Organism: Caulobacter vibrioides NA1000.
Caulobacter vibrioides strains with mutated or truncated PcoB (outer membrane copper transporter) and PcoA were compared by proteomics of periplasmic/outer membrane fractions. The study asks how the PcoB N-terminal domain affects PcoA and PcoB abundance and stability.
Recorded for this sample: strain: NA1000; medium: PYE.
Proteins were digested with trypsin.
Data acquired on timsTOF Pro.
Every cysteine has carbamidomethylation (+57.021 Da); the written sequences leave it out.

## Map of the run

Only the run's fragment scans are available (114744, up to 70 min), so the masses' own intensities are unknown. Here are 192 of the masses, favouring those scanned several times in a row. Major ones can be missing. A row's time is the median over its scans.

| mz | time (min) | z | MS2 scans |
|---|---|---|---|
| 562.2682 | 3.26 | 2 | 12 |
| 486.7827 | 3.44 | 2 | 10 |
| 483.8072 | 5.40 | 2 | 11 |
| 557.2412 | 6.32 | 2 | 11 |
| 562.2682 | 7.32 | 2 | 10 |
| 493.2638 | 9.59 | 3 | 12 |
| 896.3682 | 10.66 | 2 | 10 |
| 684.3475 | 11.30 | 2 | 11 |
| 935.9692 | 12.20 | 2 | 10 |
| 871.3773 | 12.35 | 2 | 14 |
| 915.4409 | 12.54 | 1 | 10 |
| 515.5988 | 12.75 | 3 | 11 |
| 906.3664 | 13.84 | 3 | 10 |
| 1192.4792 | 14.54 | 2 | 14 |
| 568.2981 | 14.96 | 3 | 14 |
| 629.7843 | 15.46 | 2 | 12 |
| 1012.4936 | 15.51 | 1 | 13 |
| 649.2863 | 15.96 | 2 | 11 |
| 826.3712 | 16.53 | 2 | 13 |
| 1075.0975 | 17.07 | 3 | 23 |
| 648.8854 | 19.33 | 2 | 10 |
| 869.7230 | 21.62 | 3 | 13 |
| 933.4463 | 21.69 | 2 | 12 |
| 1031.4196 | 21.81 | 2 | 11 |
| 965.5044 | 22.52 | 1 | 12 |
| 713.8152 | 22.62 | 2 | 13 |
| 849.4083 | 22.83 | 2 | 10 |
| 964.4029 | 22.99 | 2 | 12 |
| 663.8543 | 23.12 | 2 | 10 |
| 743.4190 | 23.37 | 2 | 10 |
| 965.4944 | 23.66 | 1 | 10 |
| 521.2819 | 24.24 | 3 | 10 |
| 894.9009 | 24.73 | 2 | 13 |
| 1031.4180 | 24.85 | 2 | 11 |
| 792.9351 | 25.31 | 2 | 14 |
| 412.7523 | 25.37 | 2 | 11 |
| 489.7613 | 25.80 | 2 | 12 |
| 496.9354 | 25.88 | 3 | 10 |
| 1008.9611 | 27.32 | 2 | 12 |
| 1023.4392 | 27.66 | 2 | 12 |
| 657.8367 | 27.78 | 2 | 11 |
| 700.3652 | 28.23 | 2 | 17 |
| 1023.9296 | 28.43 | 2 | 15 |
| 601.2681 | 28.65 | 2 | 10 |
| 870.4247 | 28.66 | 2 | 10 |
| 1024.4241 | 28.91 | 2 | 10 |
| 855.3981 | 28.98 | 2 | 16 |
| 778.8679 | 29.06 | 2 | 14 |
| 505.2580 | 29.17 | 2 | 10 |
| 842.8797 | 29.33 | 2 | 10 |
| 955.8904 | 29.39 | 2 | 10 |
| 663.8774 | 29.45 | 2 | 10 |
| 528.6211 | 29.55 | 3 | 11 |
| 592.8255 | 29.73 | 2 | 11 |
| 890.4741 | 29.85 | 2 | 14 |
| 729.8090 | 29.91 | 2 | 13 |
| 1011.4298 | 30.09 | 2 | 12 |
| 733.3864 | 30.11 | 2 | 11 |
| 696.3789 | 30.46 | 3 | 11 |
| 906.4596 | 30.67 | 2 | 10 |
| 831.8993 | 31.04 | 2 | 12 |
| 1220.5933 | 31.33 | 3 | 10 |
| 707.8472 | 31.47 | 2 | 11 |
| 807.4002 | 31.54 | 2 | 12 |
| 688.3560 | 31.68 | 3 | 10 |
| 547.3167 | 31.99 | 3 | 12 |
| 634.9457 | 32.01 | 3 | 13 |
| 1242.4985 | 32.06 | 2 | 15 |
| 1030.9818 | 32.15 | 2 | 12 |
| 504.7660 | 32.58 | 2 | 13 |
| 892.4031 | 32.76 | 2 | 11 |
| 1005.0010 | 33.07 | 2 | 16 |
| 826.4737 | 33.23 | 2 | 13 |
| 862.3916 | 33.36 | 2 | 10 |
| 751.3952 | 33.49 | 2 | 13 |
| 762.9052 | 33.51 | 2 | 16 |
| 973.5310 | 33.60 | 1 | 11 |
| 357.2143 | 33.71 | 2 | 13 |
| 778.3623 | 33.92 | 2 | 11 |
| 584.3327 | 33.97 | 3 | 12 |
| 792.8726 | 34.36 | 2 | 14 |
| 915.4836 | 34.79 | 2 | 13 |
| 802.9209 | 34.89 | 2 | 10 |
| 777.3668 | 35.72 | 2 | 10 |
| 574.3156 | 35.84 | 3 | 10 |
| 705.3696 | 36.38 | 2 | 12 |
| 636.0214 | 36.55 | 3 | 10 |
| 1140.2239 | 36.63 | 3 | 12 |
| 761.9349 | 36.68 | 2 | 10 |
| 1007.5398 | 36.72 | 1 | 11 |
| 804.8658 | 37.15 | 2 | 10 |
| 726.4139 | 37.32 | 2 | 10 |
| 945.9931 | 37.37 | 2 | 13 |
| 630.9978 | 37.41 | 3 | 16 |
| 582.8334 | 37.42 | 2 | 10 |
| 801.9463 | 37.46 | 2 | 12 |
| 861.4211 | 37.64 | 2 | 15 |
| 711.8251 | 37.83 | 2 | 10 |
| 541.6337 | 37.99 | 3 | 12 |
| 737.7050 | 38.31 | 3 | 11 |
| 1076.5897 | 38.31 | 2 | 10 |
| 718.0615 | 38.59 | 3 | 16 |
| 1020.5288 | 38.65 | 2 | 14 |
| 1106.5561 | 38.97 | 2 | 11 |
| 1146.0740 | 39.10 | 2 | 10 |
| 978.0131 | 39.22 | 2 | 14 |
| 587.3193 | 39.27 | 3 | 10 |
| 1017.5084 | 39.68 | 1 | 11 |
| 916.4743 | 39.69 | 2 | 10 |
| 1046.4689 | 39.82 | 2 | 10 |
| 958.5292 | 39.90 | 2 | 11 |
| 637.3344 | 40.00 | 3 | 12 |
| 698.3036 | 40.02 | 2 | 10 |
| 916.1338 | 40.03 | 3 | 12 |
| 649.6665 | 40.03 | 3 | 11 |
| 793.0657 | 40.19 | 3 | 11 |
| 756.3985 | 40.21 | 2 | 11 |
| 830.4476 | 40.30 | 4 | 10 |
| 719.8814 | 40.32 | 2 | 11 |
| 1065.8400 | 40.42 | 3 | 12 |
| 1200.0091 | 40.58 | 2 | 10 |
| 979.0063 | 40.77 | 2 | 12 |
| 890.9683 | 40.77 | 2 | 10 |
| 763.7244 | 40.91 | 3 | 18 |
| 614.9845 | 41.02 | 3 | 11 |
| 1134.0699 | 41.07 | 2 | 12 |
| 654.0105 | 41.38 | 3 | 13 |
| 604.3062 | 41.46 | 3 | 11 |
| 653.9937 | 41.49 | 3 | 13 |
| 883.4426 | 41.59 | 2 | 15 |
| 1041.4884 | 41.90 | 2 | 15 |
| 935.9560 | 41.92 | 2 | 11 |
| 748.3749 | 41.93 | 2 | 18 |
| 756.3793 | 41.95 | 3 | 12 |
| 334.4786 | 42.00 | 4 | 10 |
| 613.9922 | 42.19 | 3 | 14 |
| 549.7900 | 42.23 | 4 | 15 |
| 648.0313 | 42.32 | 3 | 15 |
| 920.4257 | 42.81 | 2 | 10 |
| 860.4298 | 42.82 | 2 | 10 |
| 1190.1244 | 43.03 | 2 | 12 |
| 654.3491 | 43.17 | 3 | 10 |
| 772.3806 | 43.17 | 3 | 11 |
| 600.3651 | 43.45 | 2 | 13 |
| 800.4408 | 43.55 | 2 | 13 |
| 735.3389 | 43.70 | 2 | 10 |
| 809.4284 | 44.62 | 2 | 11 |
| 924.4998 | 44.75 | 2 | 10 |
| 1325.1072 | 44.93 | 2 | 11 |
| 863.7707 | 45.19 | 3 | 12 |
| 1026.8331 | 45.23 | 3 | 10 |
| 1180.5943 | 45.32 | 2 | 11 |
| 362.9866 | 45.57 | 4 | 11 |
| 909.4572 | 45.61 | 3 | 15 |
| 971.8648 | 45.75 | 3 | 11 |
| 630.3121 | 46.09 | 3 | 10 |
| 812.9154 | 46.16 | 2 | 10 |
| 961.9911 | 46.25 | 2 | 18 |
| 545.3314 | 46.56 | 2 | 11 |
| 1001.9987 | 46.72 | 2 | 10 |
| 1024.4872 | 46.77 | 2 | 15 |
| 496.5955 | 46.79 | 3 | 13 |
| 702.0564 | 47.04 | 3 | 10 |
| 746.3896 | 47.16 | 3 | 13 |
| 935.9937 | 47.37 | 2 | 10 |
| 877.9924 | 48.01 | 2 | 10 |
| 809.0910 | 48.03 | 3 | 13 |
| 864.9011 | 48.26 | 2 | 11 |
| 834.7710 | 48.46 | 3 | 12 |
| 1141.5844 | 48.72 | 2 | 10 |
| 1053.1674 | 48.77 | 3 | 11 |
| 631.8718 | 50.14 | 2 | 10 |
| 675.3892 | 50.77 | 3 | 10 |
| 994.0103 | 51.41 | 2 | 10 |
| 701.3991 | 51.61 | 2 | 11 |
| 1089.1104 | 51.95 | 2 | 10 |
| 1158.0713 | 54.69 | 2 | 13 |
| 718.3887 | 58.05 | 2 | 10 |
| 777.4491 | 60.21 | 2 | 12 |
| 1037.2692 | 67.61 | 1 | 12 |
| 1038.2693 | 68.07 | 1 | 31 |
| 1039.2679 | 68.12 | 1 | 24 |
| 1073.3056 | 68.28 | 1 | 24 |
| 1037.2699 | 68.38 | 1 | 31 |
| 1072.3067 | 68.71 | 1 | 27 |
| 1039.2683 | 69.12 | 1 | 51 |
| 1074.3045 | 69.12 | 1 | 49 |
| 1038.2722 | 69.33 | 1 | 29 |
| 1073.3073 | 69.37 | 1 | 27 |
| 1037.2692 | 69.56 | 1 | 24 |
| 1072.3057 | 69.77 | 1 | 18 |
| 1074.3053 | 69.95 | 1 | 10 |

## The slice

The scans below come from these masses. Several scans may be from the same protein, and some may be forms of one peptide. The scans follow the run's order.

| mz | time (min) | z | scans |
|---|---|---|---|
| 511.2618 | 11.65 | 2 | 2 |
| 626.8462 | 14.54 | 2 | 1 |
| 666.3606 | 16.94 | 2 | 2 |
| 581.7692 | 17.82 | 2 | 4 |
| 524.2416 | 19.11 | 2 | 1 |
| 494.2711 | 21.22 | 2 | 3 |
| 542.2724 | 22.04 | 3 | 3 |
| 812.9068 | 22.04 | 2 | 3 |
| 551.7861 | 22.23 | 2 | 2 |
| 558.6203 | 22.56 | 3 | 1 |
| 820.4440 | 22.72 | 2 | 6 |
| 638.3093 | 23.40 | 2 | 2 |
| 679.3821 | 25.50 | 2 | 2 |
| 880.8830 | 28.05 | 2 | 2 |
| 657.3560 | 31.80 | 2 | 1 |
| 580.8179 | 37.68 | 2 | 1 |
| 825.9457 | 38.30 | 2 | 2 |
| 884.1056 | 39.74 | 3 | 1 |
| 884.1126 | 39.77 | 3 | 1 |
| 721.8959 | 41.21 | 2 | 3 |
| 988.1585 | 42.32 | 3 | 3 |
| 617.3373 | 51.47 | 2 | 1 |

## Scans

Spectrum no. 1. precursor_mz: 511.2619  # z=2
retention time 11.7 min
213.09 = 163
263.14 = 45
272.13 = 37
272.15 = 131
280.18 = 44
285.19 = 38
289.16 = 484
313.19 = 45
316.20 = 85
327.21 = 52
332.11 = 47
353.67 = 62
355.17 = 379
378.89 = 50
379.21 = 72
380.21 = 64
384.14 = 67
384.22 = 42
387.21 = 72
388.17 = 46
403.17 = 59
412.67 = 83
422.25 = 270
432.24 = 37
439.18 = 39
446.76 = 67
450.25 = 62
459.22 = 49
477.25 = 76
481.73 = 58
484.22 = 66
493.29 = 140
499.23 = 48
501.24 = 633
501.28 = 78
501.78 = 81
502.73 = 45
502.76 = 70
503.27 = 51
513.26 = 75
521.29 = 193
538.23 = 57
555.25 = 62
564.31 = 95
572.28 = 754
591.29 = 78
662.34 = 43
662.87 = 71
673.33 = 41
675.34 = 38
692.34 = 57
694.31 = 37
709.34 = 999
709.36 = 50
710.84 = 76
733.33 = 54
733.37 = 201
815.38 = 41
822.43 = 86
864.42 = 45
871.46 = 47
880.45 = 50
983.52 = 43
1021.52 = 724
Fragment assignments: 213.09 is internal PD | 272.13 is y2-NH3 | 285.19 is a4 | 289.16 is y2 | 313.19 is b4 | 355.17 is y6++ | 379.21 is internal AGLH | 432.24 is b5-H2O | 450.25 is b5 | 484.22 is y4-NH3 | 493.29 is a6 | 501.24 is y4 | 502.76 is precursor-NH3++ | 503.27 is b6-H2O | 521.29 is b6 | 555.25 is y5-NH3 | 572.28 is y5 | 709.34 is y6 | 733.37 is b8 | 822.43 is y7 | 1021.52 is precursor
Call: AAGLHAPDNR
Confidence in the match: very strong, 99%

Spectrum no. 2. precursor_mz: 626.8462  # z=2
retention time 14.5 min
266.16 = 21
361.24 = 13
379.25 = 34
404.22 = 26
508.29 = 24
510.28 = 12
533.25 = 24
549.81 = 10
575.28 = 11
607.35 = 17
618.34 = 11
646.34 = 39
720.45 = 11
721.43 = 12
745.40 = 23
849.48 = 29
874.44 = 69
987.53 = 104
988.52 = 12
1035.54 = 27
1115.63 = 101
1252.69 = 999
Fragment assignments: 266.16 is b2 | 361.24 is b3-H2O | 379.25 is b3 | 404.22 is y4 | 508.29 is b4 | 533.25 is y5 | 549.81 is y10-NH3++ | 607.35 is b5 | 618.34 is precursor-NH3++ | 646.34 is y6 | 720.45 is b6 | 745.40 is y7 | 849.48 is b7 | 874.44 is y8 | 987.53 is y9 | 1035.54 is b9 | 1115.63 is y10 | 1252.69 is precursor
Call: HKIEVIEGEAK
Confidence in the match: very strong, 99%

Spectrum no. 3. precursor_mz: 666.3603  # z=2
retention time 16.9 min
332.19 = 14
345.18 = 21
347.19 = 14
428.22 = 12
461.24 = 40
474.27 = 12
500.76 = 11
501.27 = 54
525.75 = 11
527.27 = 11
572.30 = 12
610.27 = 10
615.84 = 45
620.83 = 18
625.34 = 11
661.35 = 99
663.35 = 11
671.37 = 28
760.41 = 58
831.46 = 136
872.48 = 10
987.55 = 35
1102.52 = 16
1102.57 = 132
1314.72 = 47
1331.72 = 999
Fragment assignments: 332.19 is y4 | 345.18 is b3 | 461.24 is y5 | 500.76 is b10++ | 501.27 is b5 | 572.30 is b6 | 615.84 is y13++ | 661.35 is y7 | 671.37 is b7 | 760.41 is y8 | 831.46 is y9 | 987.55 is y11 | 1102.57 is y12 | 1331.72 is precursor
Call: TKDGVAVTVEAGGK
Confidence in the match: very strong, 99%

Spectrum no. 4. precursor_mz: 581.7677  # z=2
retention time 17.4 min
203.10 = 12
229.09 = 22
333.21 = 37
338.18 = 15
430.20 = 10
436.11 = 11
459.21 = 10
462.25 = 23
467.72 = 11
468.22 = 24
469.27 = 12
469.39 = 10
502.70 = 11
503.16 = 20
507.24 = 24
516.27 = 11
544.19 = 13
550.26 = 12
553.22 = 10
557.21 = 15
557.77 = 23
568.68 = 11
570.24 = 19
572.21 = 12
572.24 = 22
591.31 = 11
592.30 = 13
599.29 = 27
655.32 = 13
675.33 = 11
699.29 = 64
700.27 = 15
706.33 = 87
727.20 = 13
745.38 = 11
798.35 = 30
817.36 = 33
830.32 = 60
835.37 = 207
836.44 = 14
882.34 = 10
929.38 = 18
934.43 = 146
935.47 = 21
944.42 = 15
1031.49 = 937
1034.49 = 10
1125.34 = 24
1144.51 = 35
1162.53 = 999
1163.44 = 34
Fragment assignments: 333.21 is y3 | 459.21 is y8-NH3++ | 462.25 is y4 | 467.72 is y8++ | 503.16 is internal EDEE | 507.24 is y9-H2O++ | 570.24 is internal PVEDE | 572.24 is b5 | 591.31 is y5 | 706.33 is y6 | 817.36 is y7-H2O | 830.32 is b7 | 835.37 is y7 | 929.38 is b8 | 934.43 is y8 | 1031.49 is y9 | 1162.53 is precursor
Call: MPVEDEEVSK
Confidence in the match: very strong, 99%

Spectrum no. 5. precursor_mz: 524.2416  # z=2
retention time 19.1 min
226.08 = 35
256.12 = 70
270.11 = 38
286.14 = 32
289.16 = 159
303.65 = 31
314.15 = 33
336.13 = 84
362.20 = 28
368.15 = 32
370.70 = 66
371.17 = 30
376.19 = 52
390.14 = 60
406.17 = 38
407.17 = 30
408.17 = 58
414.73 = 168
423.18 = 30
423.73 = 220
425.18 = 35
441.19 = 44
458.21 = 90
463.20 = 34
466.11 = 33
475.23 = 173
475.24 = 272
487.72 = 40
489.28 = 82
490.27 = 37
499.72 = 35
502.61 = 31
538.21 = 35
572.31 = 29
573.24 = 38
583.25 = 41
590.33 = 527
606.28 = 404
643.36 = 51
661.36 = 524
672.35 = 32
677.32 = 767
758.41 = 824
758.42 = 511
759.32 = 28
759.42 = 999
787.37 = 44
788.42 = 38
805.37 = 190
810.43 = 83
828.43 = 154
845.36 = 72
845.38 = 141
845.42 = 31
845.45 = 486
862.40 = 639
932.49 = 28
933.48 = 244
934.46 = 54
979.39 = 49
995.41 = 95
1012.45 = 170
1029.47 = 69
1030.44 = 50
Fragment assignments: 226.08 is b3-NH3 | 289.16 is y3 | 371.17 is b4 | 423.18 is y8-NH3++ | 425.18 is b5-NH3 | 458.21 is y4-NH3 | 475.24 is y4 | 573.24 is b6 | 606.28 is y5 | 677.32 is y6 | 759.32 is b7 | 805.37 is y7 | 845.38 is y8-NH3 | 862.40 is y8
Call: GQGQAMWGGR
Confidence in the match: very strong, 99%
Likely interfering peptide: LSSPATLNSR, 2+, precursor 523.28. Ions: 376.19 is y3 | 489.28 is y4 | 590.33 is y5 | 661.36 is y6 | 758.41 is y7 | 845.45 is y8

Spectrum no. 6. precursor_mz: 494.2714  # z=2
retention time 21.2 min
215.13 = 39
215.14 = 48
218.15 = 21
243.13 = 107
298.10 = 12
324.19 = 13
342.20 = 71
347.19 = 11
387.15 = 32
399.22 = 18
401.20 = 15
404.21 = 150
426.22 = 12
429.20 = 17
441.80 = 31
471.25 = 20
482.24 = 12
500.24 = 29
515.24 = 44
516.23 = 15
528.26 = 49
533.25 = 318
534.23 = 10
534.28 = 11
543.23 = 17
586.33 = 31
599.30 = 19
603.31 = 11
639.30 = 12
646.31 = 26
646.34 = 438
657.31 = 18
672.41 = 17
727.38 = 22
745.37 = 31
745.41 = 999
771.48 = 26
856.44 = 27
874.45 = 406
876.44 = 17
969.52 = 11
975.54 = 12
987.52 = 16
Compared with scan 2, the neutral mass is about 265.15 Da lighter. Shared peaks include that scan's y4, y5, y6, y7 and y8. Moved by the same mass: scan 2's b4 to 243.13 (b2 here), b5 to 342.20 (b3 here).
Fragment assignments: 215.14 is a2 | 218.15 is y2 | 243.13 is b2 | 324.19 is b3-H2O | 342.20 is b3 | 347.19 is y3 | 399.22 is internal VIEG | 404.21 is y4 | 429.20 is internal IEGE | 471.25 is internal EVIE | 515.24 is y5-H2O | 516.23 is y5-NH3 | 533.25 is y5 | 646.34 is y6 | 745.41 is y7 | 856.44 is y8-H2O | 874.45 is y8
Call: IEVIEGEAK
Confidence in the match: very strong, 99%

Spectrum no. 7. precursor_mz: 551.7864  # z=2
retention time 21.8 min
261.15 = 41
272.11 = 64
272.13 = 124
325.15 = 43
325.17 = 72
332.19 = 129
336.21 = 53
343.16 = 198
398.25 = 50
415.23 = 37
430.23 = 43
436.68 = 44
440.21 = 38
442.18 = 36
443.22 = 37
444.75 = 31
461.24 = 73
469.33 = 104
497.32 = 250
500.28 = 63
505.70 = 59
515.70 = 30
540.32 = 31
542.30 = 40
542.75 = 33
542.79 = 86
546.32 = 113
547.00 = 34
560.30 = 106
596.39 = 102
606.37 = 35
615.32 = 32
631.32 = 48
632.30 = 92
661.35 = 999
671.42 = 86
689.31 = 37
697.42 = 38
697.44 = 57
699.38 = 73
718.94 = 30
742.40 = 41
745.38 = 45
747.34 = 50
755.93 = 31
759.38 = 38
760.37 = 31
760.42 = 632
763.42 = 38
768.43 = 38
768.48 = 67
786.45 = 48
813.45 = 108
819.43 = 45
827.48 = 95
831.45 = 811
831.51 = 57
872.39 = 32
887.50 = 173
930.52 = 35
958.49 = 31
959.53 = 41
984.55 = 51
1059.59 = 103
Relative to scan 3, this peptide measures about 229.15 Da lighter. The peaks in common include that scan's y4, y5, y7, y8 and y9. Shifted by that mass: scan 3's b5 to 272.13 (b3 here), b6 to 343.16 (b4 here).
Fragment assignments: 261.15 is y3 | 272.13 is b3 | 325.15 is b4-H2O | 332.19 is y4 | 343.16 is b4 | 443.22 is y5-H2O | 461.24 is y5 | 542.30 is y6-H2O | 542.79 is precursor-H2O++ | 560.30 is y6 | 661.35 is y7 | 742.40 is y8-H2O | 760.42 is y8 | 813.45 is y9-H2O | 831.45 is y9 | 930.52 is y10
Call: DGVAVTVEAGGK
Confidence in the match: strong, 90%
Likely interfering peptide: RLGAVVTATDVRPATK, 3+, precursor 552.32. Ions: 497.32 is b5 | 596.39 is b6 | 671.42 is y6 | 697.44 is b7 | 768.48 is b8 | 786.45 is y7 | 887.50 is y8 | 984.55 is b10

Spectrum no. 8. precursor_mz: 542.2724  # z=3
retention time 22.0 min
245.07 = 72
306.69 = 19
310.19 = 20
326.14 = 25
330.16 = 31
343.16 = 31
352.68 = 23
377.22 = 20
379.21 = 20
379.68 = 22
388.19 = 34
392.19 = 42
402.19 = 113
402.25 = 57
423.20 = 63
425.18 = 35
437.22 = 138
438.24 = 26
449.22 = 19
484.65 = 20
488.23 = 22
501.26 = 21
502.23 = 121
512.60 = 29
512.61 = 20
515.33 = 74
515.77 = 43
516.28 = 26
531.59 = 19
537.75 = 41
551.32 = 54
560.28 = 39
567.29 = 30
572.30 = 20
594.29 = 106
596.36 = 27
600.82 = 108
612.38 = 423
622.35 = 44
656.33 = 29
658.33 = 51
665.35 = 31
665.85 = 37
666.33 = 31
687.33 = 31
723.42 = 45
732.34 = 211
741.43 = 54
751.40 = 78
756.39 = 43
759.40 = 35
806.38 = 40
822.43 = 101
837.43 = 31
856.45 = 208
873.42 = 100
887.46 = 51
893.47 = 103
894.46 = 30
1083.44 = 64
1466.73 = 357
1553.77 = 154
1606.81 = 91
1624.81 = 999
Fragment assignments: 343.16 is internal AAEA | 379.21 is internal GIHA | 402.19 is b8++ | 425.18 is b4 | 438.24 is y4 | 502.23 is b10++ | 515.77 is y10++ | 537.75 is b11++ | 551.32 is y5 | 594.29 is b12++ | 600.82 is y12++ | 622.35 is y6 | 656.33 is y13-H2O++ | 658.33 is b14++ | 665.35 is y13++ | 665.85 is y13++ M+1 | 732.34 is b7 | 751.40 is y7 | 822.43 is y8 | 893.47 is y9 | 1466.73 is y14 | 1553.77 is y15 | 1624.81 is precursor
Call: ASHEGIHAAEAIAGYK
Confidence in the match: very strong, 99%
Likely interfering peptide: EVDEPLVQR, 2+, precursor 542.78. Ions: 402.25 is y3 | 515.33 is y4 | 612.38 is y5 | 741.43 is y6 | 856.45 is y7

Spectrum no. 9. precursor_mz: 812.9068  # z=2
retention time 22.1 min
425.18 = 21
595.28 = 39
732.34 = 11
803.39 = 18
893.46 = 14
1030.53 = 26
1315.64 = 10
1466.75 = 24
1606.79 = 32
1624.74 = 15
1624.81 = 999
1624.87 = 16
The same neutral mass as scan 8, in a different charge state and at about the same time. Shared peaks include scan 8's b4, b7, y9 and y14.
Fragment assignments: 425.18 is b4 | 595.28 is b6 | 732.34 is b7 | 803.39 is b8 | 893.46 is y9 | 1030.53 is y10 | 1315.64 is b14 | 1466.75 is y14 | 1624.81 is precursor
Call: ASHEGIHAAEAIAGYK
Confidence in the match: strong, 90%

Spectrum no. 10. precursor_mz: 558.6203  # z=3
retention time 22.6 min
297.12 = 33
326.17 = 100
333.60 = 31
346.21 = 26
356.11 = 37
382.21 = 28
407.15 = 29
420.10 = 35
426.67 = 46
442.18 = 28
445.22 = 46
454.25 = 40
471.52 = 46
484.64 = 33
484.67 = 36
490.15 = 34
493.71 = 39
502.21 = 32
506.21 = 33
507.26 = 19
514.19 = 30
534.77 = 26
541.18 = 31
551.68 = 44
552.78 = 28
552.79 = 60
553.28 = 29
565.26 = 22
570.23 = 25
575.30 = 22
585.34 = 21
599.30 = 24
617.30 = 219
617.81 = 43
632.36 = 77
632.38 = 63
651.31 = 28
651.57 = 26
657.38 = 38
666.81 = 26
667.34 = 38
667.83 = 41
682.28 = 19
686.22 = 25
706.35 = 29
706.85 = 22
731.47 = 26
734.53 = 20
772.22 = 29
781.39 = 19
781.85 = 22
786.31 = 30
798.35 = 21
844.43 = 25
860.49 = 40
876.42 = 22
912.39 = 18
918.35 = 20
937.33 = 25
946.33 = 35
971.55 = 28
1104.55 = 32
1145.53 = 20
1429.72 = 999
Fragment assignments: 326.17 is internal PVE | 346.21 is y3 | 552.78 is y10++ | 553.28 is y10++ M+1 | 617.30 is y11++ | 632.38 is y6 | 706.35 is y13-H2O++ | 706.85 is y13-NH3++ | 860.49 is y8 | 1104.55 is y10 | 1429.72 is y13
Call: IMPVEDEEVSKAAQK
Confidence in the match: strong, 90%

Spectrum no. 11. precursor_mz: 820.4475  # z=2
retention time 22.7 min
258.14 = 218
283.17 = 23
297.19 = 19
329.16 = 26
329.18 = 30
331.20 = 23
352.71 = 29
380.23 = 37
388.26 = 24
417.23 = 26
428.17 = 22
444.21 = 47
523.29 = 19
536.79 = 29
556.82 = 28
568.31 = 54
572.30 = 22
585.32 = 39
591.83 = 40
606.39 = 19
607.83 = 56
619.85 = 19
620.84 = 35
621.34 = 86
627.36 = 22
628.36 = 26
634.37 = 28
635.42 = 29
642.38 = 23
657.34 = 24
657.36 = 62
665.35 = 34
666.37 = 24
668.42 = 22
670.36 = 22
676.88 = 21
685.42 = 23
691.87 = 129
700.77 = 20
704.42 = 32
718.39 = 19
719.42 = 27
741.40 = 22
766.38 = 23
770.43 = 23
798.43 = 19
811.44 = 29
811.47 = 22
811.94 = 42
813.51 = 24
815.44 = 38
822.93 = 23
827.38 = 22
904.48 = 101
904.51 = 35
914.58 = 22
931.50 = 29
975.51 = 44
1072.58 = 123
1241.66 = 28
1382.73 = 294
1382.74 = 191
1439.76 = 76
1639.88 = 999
Fragment assignments: 388.26 is y4 | 444.21 is b5-H2O | 676.88 is y13++ | 685.42 is y7 | 811.44 is precursor-H2O++ | 811.94 is precursor-NH3++ | 813.51 is y8 | 827.38 is b8 | 914.58 is y9 | 1439.76 is y14
Call: TVSSSTYTKPSLAVAK
Confidence in the match: strong, 90%

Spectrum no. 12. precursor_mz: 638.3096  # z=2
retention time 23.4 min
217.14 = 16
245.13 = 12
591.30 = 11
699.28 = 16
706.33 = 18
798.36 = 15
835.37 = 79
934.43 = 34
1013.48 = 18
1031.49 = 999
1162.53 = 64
Relative to scan 4, the neutral mass is about 113.08 Da heavier. Recurring here: scan 4's y5, y6, y7, y8 and y9.
Fragment assignments: 217.14 is a2 | 245.13 is b2 | 591.30 is y5 | 699.28 is internal PVEDEE | 706.33 is y6 | 835.37 is y7 | 934.43 is y8 | 1013.48 is y9-H2O | 1031.49 is y9 | 1162.53 is y10
Call: IMPVEDEEVSK
Confidence in the match: very strong, 99%

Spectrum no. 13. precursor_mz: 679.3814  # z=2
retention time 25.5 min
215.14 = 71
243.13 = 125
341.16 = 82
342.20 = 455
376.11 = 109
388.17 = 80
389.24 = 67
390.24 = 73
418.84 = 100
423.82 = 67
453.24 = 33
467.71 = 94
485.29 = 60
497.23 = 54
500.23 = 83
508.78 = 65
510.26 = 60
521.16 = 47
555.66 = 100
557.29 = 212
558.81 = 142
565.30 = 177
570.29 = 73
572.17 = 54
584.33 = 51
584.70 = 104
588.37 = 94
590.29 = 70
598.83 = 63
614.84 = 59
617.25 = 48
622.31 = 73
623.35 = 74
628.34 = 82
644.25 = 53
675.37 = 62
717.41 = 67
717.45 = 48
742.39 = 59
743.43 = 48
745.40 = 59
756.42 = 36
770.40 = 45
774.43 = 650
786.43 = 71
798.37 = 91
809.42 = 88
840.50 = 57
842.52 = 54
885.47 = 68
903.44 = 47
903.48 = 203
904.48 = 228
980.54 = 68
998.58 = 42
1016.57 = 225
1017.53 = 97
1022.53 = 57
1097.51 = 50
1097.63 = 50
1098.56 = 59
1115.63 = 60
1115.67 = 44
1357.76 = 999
Against scan 6, this peptide measures about 370.22 Da heavier. Recurring here: scan 6's b2 and b3. Shifted by that mass: scan 6's y2 to 588.37 (y5 here), y3 to 717.41 (y6 here), y4 to 774.43 (y7 here), y5 to 903.48 (y8 here), y6 to 1016.57 (y9 here).
Fragment assignments: 215.14 is a2 | 243.13 is b2 | 342.20 is b3 | 389.24 is y3 | 508.78 is y9++ | 584.33 is b5 | 588.37 is y5 | 623.35 is b6-H2O | 717.41 is y6 | 742.39 is a7 | 756.42 is y7-H2O | 770.40 is b7 | 774.43 is y7 | 885.47 is y8-H2O | 903.48 is y8 | 904.48 is y8 M+1 | 1016.57 is y9 | 1097.63 is y10-H2O | 1115.63 is y10 | 1357.76 is precursor
Call: IEVIEGEAKLEK
Confidence in the match: very strong, 99%

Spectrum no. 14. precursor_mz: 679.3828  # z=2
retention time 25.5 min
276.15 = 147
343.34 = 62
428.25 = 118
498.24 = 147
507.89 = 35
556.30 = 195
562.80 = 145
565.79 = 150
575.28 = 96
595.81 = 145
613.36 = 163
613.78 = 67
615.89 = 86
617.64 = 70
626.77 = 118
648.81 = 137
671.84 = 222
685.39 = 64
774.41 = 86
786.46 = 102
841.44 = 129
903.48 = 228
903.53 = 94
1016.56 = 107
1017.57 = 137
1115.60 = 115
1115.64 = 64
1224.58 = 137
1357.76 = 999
Same precursor as scan 13 and at about the same time. Recurring here: scan 13's y8, y9 and y10.
Fragment assignments: 276.15 is y2 | 841.44 is b8 | 903.48 is y8 | 1016.56 is y9 | 1017.57 is y9 M+1 | 1115.64 is y10 | 1357.76 is precursor
Call: IEVIEGEAKLEK
Confidence in the match: strong, 90%

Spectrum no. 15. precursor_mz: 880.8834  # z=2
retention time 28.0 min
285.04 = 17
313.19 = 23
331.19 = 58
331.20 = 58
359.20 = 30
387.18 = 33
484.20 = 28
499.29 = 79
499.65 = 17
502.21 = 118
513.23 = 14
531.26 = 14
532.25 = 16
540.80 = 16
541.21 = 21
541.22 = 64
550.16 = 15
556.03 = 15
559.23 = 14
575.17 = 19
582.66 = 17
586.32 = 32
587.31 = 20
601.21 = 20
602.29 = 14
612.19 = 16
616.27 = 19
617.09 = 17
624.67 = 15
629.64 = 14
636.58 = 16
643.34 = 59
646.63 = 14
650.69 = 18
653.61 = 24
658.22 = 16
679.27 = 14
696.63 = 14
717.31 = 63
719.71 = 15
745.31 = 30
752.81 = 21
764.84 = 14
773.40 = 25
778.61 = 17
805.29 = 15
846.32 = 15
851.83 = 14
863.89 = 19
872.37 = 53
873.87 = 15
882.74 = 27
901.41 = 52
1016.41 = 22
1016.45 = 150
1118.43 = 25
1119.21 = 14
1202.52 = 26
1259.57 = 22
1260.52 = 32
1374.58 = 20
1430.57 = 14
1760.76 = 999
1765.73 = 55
Fragment assignments: 313.19 is y3-H2O | 331.20 is y3 | 387.18 is b4 | 484.20 is b5-H2O | 499.29 is y5 | 502.21 is b5 | 541.22 is b6-H2O | 559.23 is b6 | 586.32 is y6 | 643.34 is y7 | 745.31 is b7 | 872.37 is precursor-NH3++ | 901.41 is y9 | 1016.45 is y10 | 1118.43 is b10 | 1202.52 is y11 | 1259.57 is y12 | 1374.58 is y13 | 1430.57 is b14 | 1760.76 is precursor
Call: SGLEDGWDEEGSPAPSK
Confidence in the match: very strong, 99%

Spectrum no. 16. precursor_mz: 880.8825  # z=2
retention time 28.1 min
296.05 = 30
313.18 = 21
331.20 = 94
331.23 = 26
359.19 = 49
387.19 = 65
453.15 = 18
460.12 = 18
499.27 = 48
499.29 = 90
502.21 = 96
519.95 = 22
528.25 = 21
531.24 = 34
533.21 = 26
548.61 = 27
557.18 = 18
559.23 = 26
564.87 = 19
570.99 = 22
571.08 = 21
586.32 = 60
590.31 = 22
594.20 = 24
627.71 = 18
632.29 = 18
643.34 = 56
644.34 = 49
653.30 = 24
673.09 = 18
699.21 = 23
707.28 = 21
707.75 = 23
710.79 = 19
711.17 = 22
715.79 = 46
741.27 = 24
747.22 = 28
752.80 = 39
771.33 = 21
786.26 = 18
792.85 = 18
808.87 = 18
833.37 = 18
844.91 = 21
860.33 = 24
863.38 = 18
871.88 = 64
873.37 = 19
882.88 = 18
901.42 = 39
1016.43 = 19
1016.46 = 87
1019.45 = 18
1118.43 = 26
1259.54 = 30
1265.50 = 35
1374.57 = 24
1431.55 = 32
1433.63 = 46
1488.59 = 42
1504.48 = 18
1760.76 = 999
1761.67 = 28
The same precursor as scan 15 and at about the same time. Recurring here: scan 15's y3, y5, y6, y7, y9, y10, y12 and y13.
Fragment assignments: 331.20 is y3 | 359.19 is a4 | 387.19 is b4 | 499.29 is y5 | 502.21 is b5 | 531.24 is a6 | 559.23 is b6 | 586.32 is y6 | 643.34 is y7 | 808.87 is y15++ | 860.33 is b8 | 871.88 is precursor-H2O++ | 901.42 is y9 | 1016.46 is y10 | 1118.43 is b10 | 1259.54 is y12 | 1374.57 is y13 | 1760.76 is precursor
Call: SGLEDGWDEEGSPAPSK
Confidence in the match: very strong, 99%

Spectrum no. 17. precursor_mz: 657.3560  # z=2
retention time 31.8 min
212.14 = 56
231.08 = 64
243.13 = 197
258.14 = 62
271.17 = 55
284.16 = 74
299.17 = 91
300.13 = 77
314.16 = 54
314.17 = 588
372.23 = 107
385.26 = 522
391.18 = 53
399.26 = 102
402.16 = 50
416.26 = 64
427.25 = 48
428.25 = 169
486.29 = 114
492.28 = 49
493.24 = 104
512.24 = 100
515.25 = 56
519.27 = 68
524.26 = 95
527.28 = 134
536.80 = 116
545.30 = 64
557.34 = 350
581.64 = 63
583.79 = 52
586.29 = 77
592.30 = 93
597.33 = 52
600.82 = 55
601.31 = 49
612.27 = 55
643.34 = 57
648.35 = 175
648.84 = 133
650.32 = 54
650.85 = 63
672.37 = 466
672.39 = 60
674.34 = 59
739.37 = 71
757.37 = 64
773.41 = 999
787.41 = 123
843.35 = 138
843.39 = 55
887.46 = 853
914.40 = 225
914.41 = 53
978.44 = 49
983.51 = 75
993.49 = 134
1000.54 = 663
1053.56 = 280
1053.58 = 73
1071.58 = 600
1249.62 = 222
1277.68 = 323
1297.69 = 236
Fragment assignments: 243.13 is b2 | 271.17 is y2-NH3 | 299.17 is internal ALN | 314.17 is b3 | 385.26 is y3 | 399.26 is a4 | 402.16 is internal NTDA | 427.25 is b4 | 524.26 is b5-NH3 | 527.28 is y10-H2O++ | 557.34 is y5 | 592.30 is y11-NH3++ | 600.82 is y11++ | 648.35 is precursor-H2O++ | 648.84 is precursor-NH3++ | 672.37 is y6 | 739.37 is b7-H2O | 757.37 is b7 | 773.41 is y7 | 887.46 is y8 | 983.51 is y9-NH3 | 1000.54 is y9 | 1053.56 is y10-H2O | 1071.58 is y10
Call: LEALNTDATPLR
Confidence in the match: very strong, 99%

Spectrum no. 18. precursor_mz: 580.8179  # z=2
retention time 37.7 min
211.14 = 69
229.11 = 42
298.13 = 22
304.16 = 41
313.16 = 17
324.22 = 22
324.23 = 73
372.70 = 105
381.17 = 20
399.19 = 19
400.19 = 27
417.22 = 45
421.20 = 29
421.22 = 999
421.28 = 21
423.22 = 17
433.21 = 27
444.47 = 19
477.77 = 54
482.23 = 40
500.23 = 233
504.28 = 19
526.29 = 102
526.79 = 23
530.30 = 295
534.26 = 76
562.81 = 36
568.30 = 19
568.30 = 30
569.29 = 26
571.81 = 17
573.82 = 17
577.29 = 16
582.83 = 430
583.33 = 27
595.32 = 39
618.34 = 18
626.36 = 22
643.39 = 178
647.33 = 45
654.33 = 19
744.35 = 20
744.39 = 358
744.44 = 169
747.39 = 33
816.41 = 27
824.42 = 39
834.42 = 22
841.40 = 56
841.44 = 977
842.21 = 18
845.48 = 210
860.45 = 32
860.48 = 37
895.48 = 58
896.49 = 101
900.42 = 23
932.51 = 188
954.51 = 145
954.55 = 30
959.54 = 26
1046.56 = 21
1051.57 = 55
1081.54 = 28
Fragment assignments: 400.19 is y4-NH3 | 417.22 is y4 | 500.23 is b5-H2O | 530.30 is y5 | 571.81 is precursor-H2O++ | 626.36 is y6-NH3 | 643.39 is y6 | 744.44 is y7 | 845.48 is y8 | 932.51 is y9
Call: DLSTTILNAGR
Confidence in the match: very strong, 99%

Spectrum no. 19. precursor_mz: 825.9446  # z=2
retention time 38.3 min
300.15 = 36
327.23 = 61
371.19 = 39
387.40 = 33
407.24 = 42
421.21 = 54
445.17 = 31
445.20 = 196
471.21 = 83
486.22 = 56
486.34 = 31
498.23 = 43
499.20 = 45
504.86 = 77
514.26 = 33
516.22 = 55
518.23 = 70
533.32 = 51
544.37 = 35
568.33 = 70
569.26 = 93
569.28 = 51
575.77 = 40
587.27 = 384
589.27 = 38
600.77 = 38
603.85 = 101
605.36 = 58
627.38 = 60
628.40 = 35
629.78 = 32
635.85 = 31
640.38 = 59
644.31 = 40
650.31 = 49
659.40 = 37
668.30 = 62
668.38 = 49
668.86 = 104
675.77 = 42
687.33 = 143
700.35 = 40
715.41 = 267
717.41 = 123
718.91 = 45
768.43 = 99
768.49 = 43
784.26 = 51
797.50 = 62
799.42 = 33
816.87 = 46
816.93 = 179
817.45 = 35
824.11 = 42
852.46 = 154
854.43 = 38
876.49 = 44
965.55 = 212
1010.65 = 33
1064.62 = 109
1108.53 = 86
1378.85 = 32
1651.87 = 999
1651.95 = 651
Fragment assignments: 300.15 is internal VEA | 371.19 is internal VEAA | 445.20 is b4 | 486.34 is y4 | 498.23 is b5-H2O | 516.22 is b5 | 568.33 is y11++ | 569.26 is b6-H2O | 587.27 is b6 | 603.85 is y12++ | 640.38 is y6-H2O | 668.38 is y13++ | 715.41 is y7 | 768.43 is y15++ | 799.42 is b8 | 816.93 is precursor-H2O++ | 852.46 is y8 | 965.55 is y9 | 1064.62 is y10 | 1108.53 is b11
Call: DTVEAAVLHGDGVLVR
Confidence in the match: very strong, 99%

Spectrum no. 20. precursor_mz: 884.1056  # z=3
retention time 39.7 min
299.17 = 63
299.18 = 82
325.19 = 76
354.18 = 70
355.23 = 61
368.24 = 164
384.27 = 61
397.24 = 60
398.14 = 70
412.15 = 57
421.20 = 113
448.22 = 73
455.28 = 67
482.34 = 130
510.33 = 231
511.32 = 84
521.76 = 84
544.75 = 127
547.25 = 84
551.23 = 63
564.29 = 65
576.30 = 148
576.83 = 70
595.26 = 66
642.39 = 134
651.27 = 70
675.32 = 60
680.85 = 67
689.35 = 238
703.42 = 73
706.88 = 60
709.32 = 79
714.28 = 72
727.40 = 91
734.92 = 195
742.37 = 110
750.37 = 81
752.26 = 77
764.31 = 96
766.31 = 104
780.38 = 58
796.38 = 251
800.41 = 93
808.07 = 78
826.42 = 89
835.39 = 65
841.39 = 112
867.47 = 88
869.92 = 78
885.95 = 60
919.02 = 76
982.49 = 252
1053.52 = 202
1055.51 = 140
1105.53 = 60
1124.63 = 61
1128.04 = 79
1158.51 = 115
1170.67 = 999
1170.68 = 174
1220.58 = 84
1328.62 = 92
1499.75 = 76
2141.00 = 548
Fragment assignments: 299.17 is internal QVA | 325.19 is internal PQV | 397.24 is b4 | 482.34 is a5 | 510.33 is b5 | 576.30 is y6 | 680.85 is y14-NH3++ | 689.35 is y14++ | 796.38 is y8 | 982.49 is y10 | 1053.52 is y11 | 2141.00 is y21
Call: VLSPIPGCTYANPQVASVGYTEAGAK
Confidence in the match: strong, 90%

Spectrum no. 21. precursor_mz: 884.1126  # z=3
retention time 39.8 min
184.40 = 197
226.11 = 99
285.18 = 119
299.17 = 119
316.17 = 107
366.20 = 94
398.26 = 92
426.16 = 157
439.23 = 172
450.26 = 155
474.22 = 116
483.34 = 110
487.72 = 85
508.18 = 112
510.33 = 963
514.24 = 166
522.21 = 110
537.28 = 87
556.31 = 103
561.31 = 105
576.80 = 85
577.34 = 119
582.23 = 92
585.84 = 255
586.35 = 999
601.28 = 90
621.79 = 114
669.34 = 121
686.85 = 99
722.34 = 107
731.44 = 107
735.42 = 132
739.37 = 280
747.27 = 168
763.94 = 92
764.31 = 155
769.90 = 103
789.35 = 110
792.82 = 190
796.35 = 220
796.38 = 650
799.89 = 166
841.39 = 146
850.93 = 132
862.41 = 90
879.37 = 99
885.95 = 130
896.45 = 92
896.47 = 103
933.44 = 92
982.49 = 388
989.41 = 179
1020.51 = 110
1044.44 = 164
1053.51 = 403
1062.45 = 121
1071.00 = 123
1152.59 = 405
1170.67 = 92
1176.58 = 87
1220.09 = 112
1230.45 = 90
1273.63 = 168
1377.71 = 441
Same precursor as scan 20 and at about the same time. Shared peaks include scan 20's b5, y8, y10 and y11.
Fragment assignments: 299.17 is internal QVA | 439.23 is y9-H2O++ | 510.33 is b5 | 576.80 is y12++ | 722.34 is y7-NH3 | 739.37 is y7 | 796.38 is y8 | 982.49 is y10 | 1053.51 is y11 | 1071.00 is y21++ | 1152.59 is y12 | 1273.63 is b12 | 1377.71 is y14
Call: VLSPIPGCTYANPQVASVGYTEAGAK
Confidence in the match: strong, 90%

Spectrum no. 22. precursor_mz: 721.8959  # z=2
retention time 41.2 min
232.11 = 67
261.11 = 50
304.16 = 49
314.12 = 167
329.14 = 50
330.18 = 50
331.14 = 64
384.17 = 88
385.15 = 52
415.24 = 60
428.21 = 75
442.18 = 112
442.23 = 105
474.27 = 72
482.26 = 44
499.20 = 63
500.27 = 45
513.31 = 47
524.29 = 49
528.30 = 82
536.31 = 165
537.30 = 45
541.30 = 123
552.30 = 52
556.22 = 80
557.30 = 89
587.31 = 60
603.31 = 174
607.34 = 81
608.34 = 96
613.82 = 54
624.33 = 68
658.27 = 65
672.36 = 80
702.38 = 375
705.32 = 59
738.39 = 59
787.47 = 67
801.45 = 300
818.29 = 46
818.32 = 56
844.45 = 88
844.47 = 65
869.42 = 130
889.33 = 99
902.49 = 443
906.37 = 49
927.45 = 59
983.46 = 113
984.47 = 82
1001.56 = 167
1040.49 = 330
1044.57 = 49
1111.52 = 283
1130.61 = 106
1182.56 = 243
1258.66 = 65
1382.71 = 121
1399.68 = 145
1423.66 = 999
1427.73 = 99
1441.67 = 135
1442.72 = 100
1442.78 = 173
Fragment assignments: 442.23 is b5 | 474.27 is y4 | 541.30 is b6 | 557.30 is y10-NH3++ | 603.31 is y5 | 624.33 is b7-H2O | 702.38 is y6 | 801.45 is y7 | 902.49 is y8 | 1001.56 is y9 | 1130.61 is y10 | 1258.66 is y12 | 1442.78 is precursor
Call: ALGAEVTVVEAIDR
Confidence in the match: very strong, 99%
Likely interfering peptide: QMAAGGGMMAFELK, 2+, precursor 721.34. Ions: 331.14 is b3 | 536.31 is y4 | 607.34 is y5 | 738.39 is y6 | 906.37 is b10 | 1040.49 is y10 | 1111.52 is y11 | 1182.56 is y12

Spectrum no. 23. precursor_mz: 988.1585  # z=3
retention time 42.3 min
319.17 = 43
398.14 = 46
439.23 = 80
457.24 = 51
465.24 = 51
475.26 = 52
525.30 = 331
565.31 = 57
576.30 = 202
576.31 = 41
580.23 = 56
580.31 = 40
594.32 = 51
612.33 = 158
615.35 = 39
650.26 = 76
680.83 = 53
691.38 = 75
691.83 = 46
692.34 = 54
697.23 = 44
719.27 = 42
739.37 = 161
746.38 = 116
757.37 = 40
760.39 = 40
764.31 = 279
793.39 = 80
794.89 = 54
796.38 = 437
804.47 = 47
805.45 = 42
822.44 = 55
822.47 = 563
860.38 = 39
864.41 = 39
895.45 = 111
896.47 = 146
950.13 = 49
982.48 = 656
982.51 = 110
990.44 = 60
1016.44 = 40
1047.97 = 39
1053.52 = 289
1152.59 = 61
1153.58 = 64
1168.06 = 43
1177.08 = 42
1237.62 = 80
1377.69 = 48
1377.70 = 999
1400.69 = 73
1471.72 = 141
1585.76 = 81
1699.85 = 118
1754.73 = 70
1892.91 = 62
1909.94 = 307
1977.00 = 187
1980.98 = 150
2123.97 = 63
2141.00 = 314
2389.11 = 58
Compared with scan 21, the neutral mass is about 312.14 Da heavier. The peaks in common include scan 21's y7, y8, y10, y11, y12 and y14. Moved by the same mass: scan 21's b5 to 822.47 (b8 here), b12 to 1585.76 (b15 here).
Fragment assignments: 439.23 is y9-H2O++ | 457.24 is y5-H2O | 475.26 is y5 | 525.30 is b5 | 576.30 is y6 | 594.32 is b6-H2O | 612.33 is b6 | 680.83 is y14-NH3++ | 691.38 is b7-H2O | 739.37 is y7 | 746.38 is y15++ | 796.38 is y8 | 804.47 is b8-H2O | 805.45 is b8-NH3 | 822.47 is b8 | 895.45 is y9 | 982.48 is y10 | 1053.52 is y11 | 1152.59 is y12 | 1237.62 is b12 | 1377.70 is y14 | 1400.69 is b13 | 1471.72 is b14 | 1585.76 is b15 | 1892.91 is b18-NH3 | 1909.94 is b18 | 1980.98 is b19 | 2123.97 is y21-NH3 | 2141.00 is y21
Call: TPNVLSPIPGCTYANPQVASVGYTEAGAK
Confidence in the match: very strong, 99%

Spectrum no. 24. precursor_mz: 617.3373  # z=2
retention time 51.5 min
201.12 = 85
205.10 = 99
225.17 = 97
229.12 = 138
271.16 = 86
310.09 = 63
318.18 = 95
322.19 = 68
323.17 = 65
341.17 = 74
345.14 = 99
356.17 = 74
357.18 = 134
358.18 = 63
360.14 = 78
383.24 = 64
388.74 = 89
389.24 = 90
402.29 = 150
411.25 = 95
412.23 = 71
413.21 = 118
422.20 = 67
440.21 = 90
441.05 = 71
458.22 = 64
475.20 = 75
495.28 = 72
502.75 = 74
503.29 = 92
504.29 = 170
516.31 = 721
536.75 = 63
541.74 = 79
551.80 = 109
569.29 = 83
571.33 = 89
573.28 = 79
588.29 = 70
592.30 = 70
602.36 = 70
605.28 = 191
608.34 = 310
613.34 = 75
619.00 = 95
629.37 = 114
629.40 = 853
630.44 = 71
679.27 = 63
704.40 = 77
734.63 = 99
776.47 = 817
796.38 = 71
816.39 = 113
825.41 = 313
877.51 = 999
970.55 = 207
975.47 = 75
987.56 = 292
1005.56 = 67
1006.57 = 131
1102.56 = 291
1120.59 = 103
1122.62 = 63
Fragment assignments: 201.12 is a2 | 229.12 is b2 | 345.14 is internal DQT | 357.18 is b3 | 388.74 is y6++ | 440.21 is b4-H2O | 458.22 is b4 | 503.29 is y8++ | 516.31 is y4 | 551.80 is y9-H2O++ | 605.28 is b5 | 608.34 is precursor-H2O++ | 629.40 is y5 | 776.47 is y6 | 816.39 is b7-NH3 | 877.51 is y7 | 987.56 is y8-H2O | 1005.56 is y8 | 1120.59 is y9
Call: LDQTFLDILR
Confidence in the match: strong, 90%

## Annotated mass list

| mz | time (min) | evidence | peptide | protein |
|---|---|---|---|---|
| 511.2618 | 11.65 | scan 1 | AAGLHAPDNR | Nucleotidyltransferase-like domain-containing protein (A0A0H3C579) |
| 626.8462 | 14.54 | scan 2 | HKIEVIEGEAK | Dihydrolipoyl dehydrogenase (A0A0H3C955) |
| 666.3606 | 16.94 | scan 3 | TKDGVAVTVEAGGK | Dihydrolipoyl dehydrogenase (A0A0H3C955) |
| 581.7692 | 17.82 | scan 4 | MPVEDEEVSK | Dihydrolipoyl dehydrogenase (A0A0H3C955) |
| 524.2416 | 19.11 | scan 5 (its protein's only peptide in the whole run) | GQGQAMWGGR | argH (rests on one peptide) |
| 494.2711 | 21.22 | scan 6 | IEVIEGEAK | Dihydrolipoyl dehydrogenase (A0A0H3C955) |
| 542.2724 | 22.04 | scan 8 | ASHEGIHAAEAIAGYK | Dihydrolipoyl dehydrogenase (A0A0H3C955) |
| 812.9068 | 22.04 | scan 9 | ASHEGIHAAEAIAGYK | Dihydrolipoyl dehydrogenase (A0A0H3C955) |
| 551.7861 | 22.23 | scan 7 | DGVAVTVEAGGK | Dihydrolipoyl dehydrogenase (A0A0H3C955) |
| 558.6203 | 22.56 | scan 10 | IMPVEDEEVSKAAQK | Dihydrolipoyl dehydrogenase (A0A0H3C955) |
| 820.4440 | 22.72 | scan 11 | TVSSSTYTKPSLAVAK | Uncharacterized protein (A0A0H3C5A8) |
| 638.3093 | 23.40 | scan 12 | IMPVEDEEVSK | Dihydrolipoyl dehydrogenase (A0A0H3C955) |
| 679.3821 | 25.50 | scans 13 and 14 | IEVIEGEAKLEK | Dihydrolipoyl dehydrogenase (A0A0H3C955) |
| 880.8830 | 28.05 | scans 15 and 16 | SGLEDGWDEEGSPAPSK | Uncharacterized protein (A0A0H3C5A8) |
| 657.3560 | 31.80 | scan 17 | LEALNTDATPLR | Nucleotidyltransferase-like domain-containing protein (A0A0H3C579) |
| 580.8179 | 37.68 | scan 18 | DLSTTILNAGR | Uncharacterized protein (A0A0H3C5A8) |
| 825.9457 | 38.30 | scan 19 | DTVEAAVLHGDGVLVR | Nucleotidyltransferase-like domain-containing protein (A0A0H3C579) |
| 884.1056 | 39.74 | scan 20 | VLSPIPGCTYANPQVASVGYTEAGAK | Dihydrolipoyl dehydrogenase (A0A0H3C955) |
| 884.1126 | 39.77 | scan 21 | VLSPIPGCTYANPQVASVGYTEAGAK | Dihydrolipoyl dehydrogenase (A0A0H3C955) |
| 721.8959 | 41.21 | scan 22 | ALGAEVTVVEAIDR | Dihydrolipoyl dehydrogenase (A0A0H3C955) |
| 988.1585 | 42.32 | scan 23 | TPNVLSPIPGCTYANPQVASVGYTEAGAK | Dihydrolipoyl dehydrogenase (A0A0H3C955) |
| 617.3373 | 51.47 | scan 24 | LDQTFLDILR | Nucleotidyltransferase-like domain-containing protein (A0A0H3C579) |

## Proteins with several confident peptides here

- Scans 1, 17, 19 and 24: 4 peptides of Nucleotidyltransferase-like domain-containing protein (CCNA_00992, A0A0H3C579). These scans cover residues 95-104, 167-176, 221-232 and 240-255 of its 337 residues.
- Scans 2, 3, 4, 6, 7, 8, 9, 10, 12, 13, 14, 20, 21, 22 and 23: 12 peptides of Dihydrolipoyl dehydrogenase (CCNA_01805, A0A0H3C955). These scans cover residues 105-118, 199-227, 248-261 and 324-368 of its 466 residues.
- Scans 11, 15, 16 and 18: 3 peptides of Uncharacterized protein (CCNA_01025, A0A0H3C5A8). These scans cover residues 54-64, 74-89 and 103-119 of its 207 residues.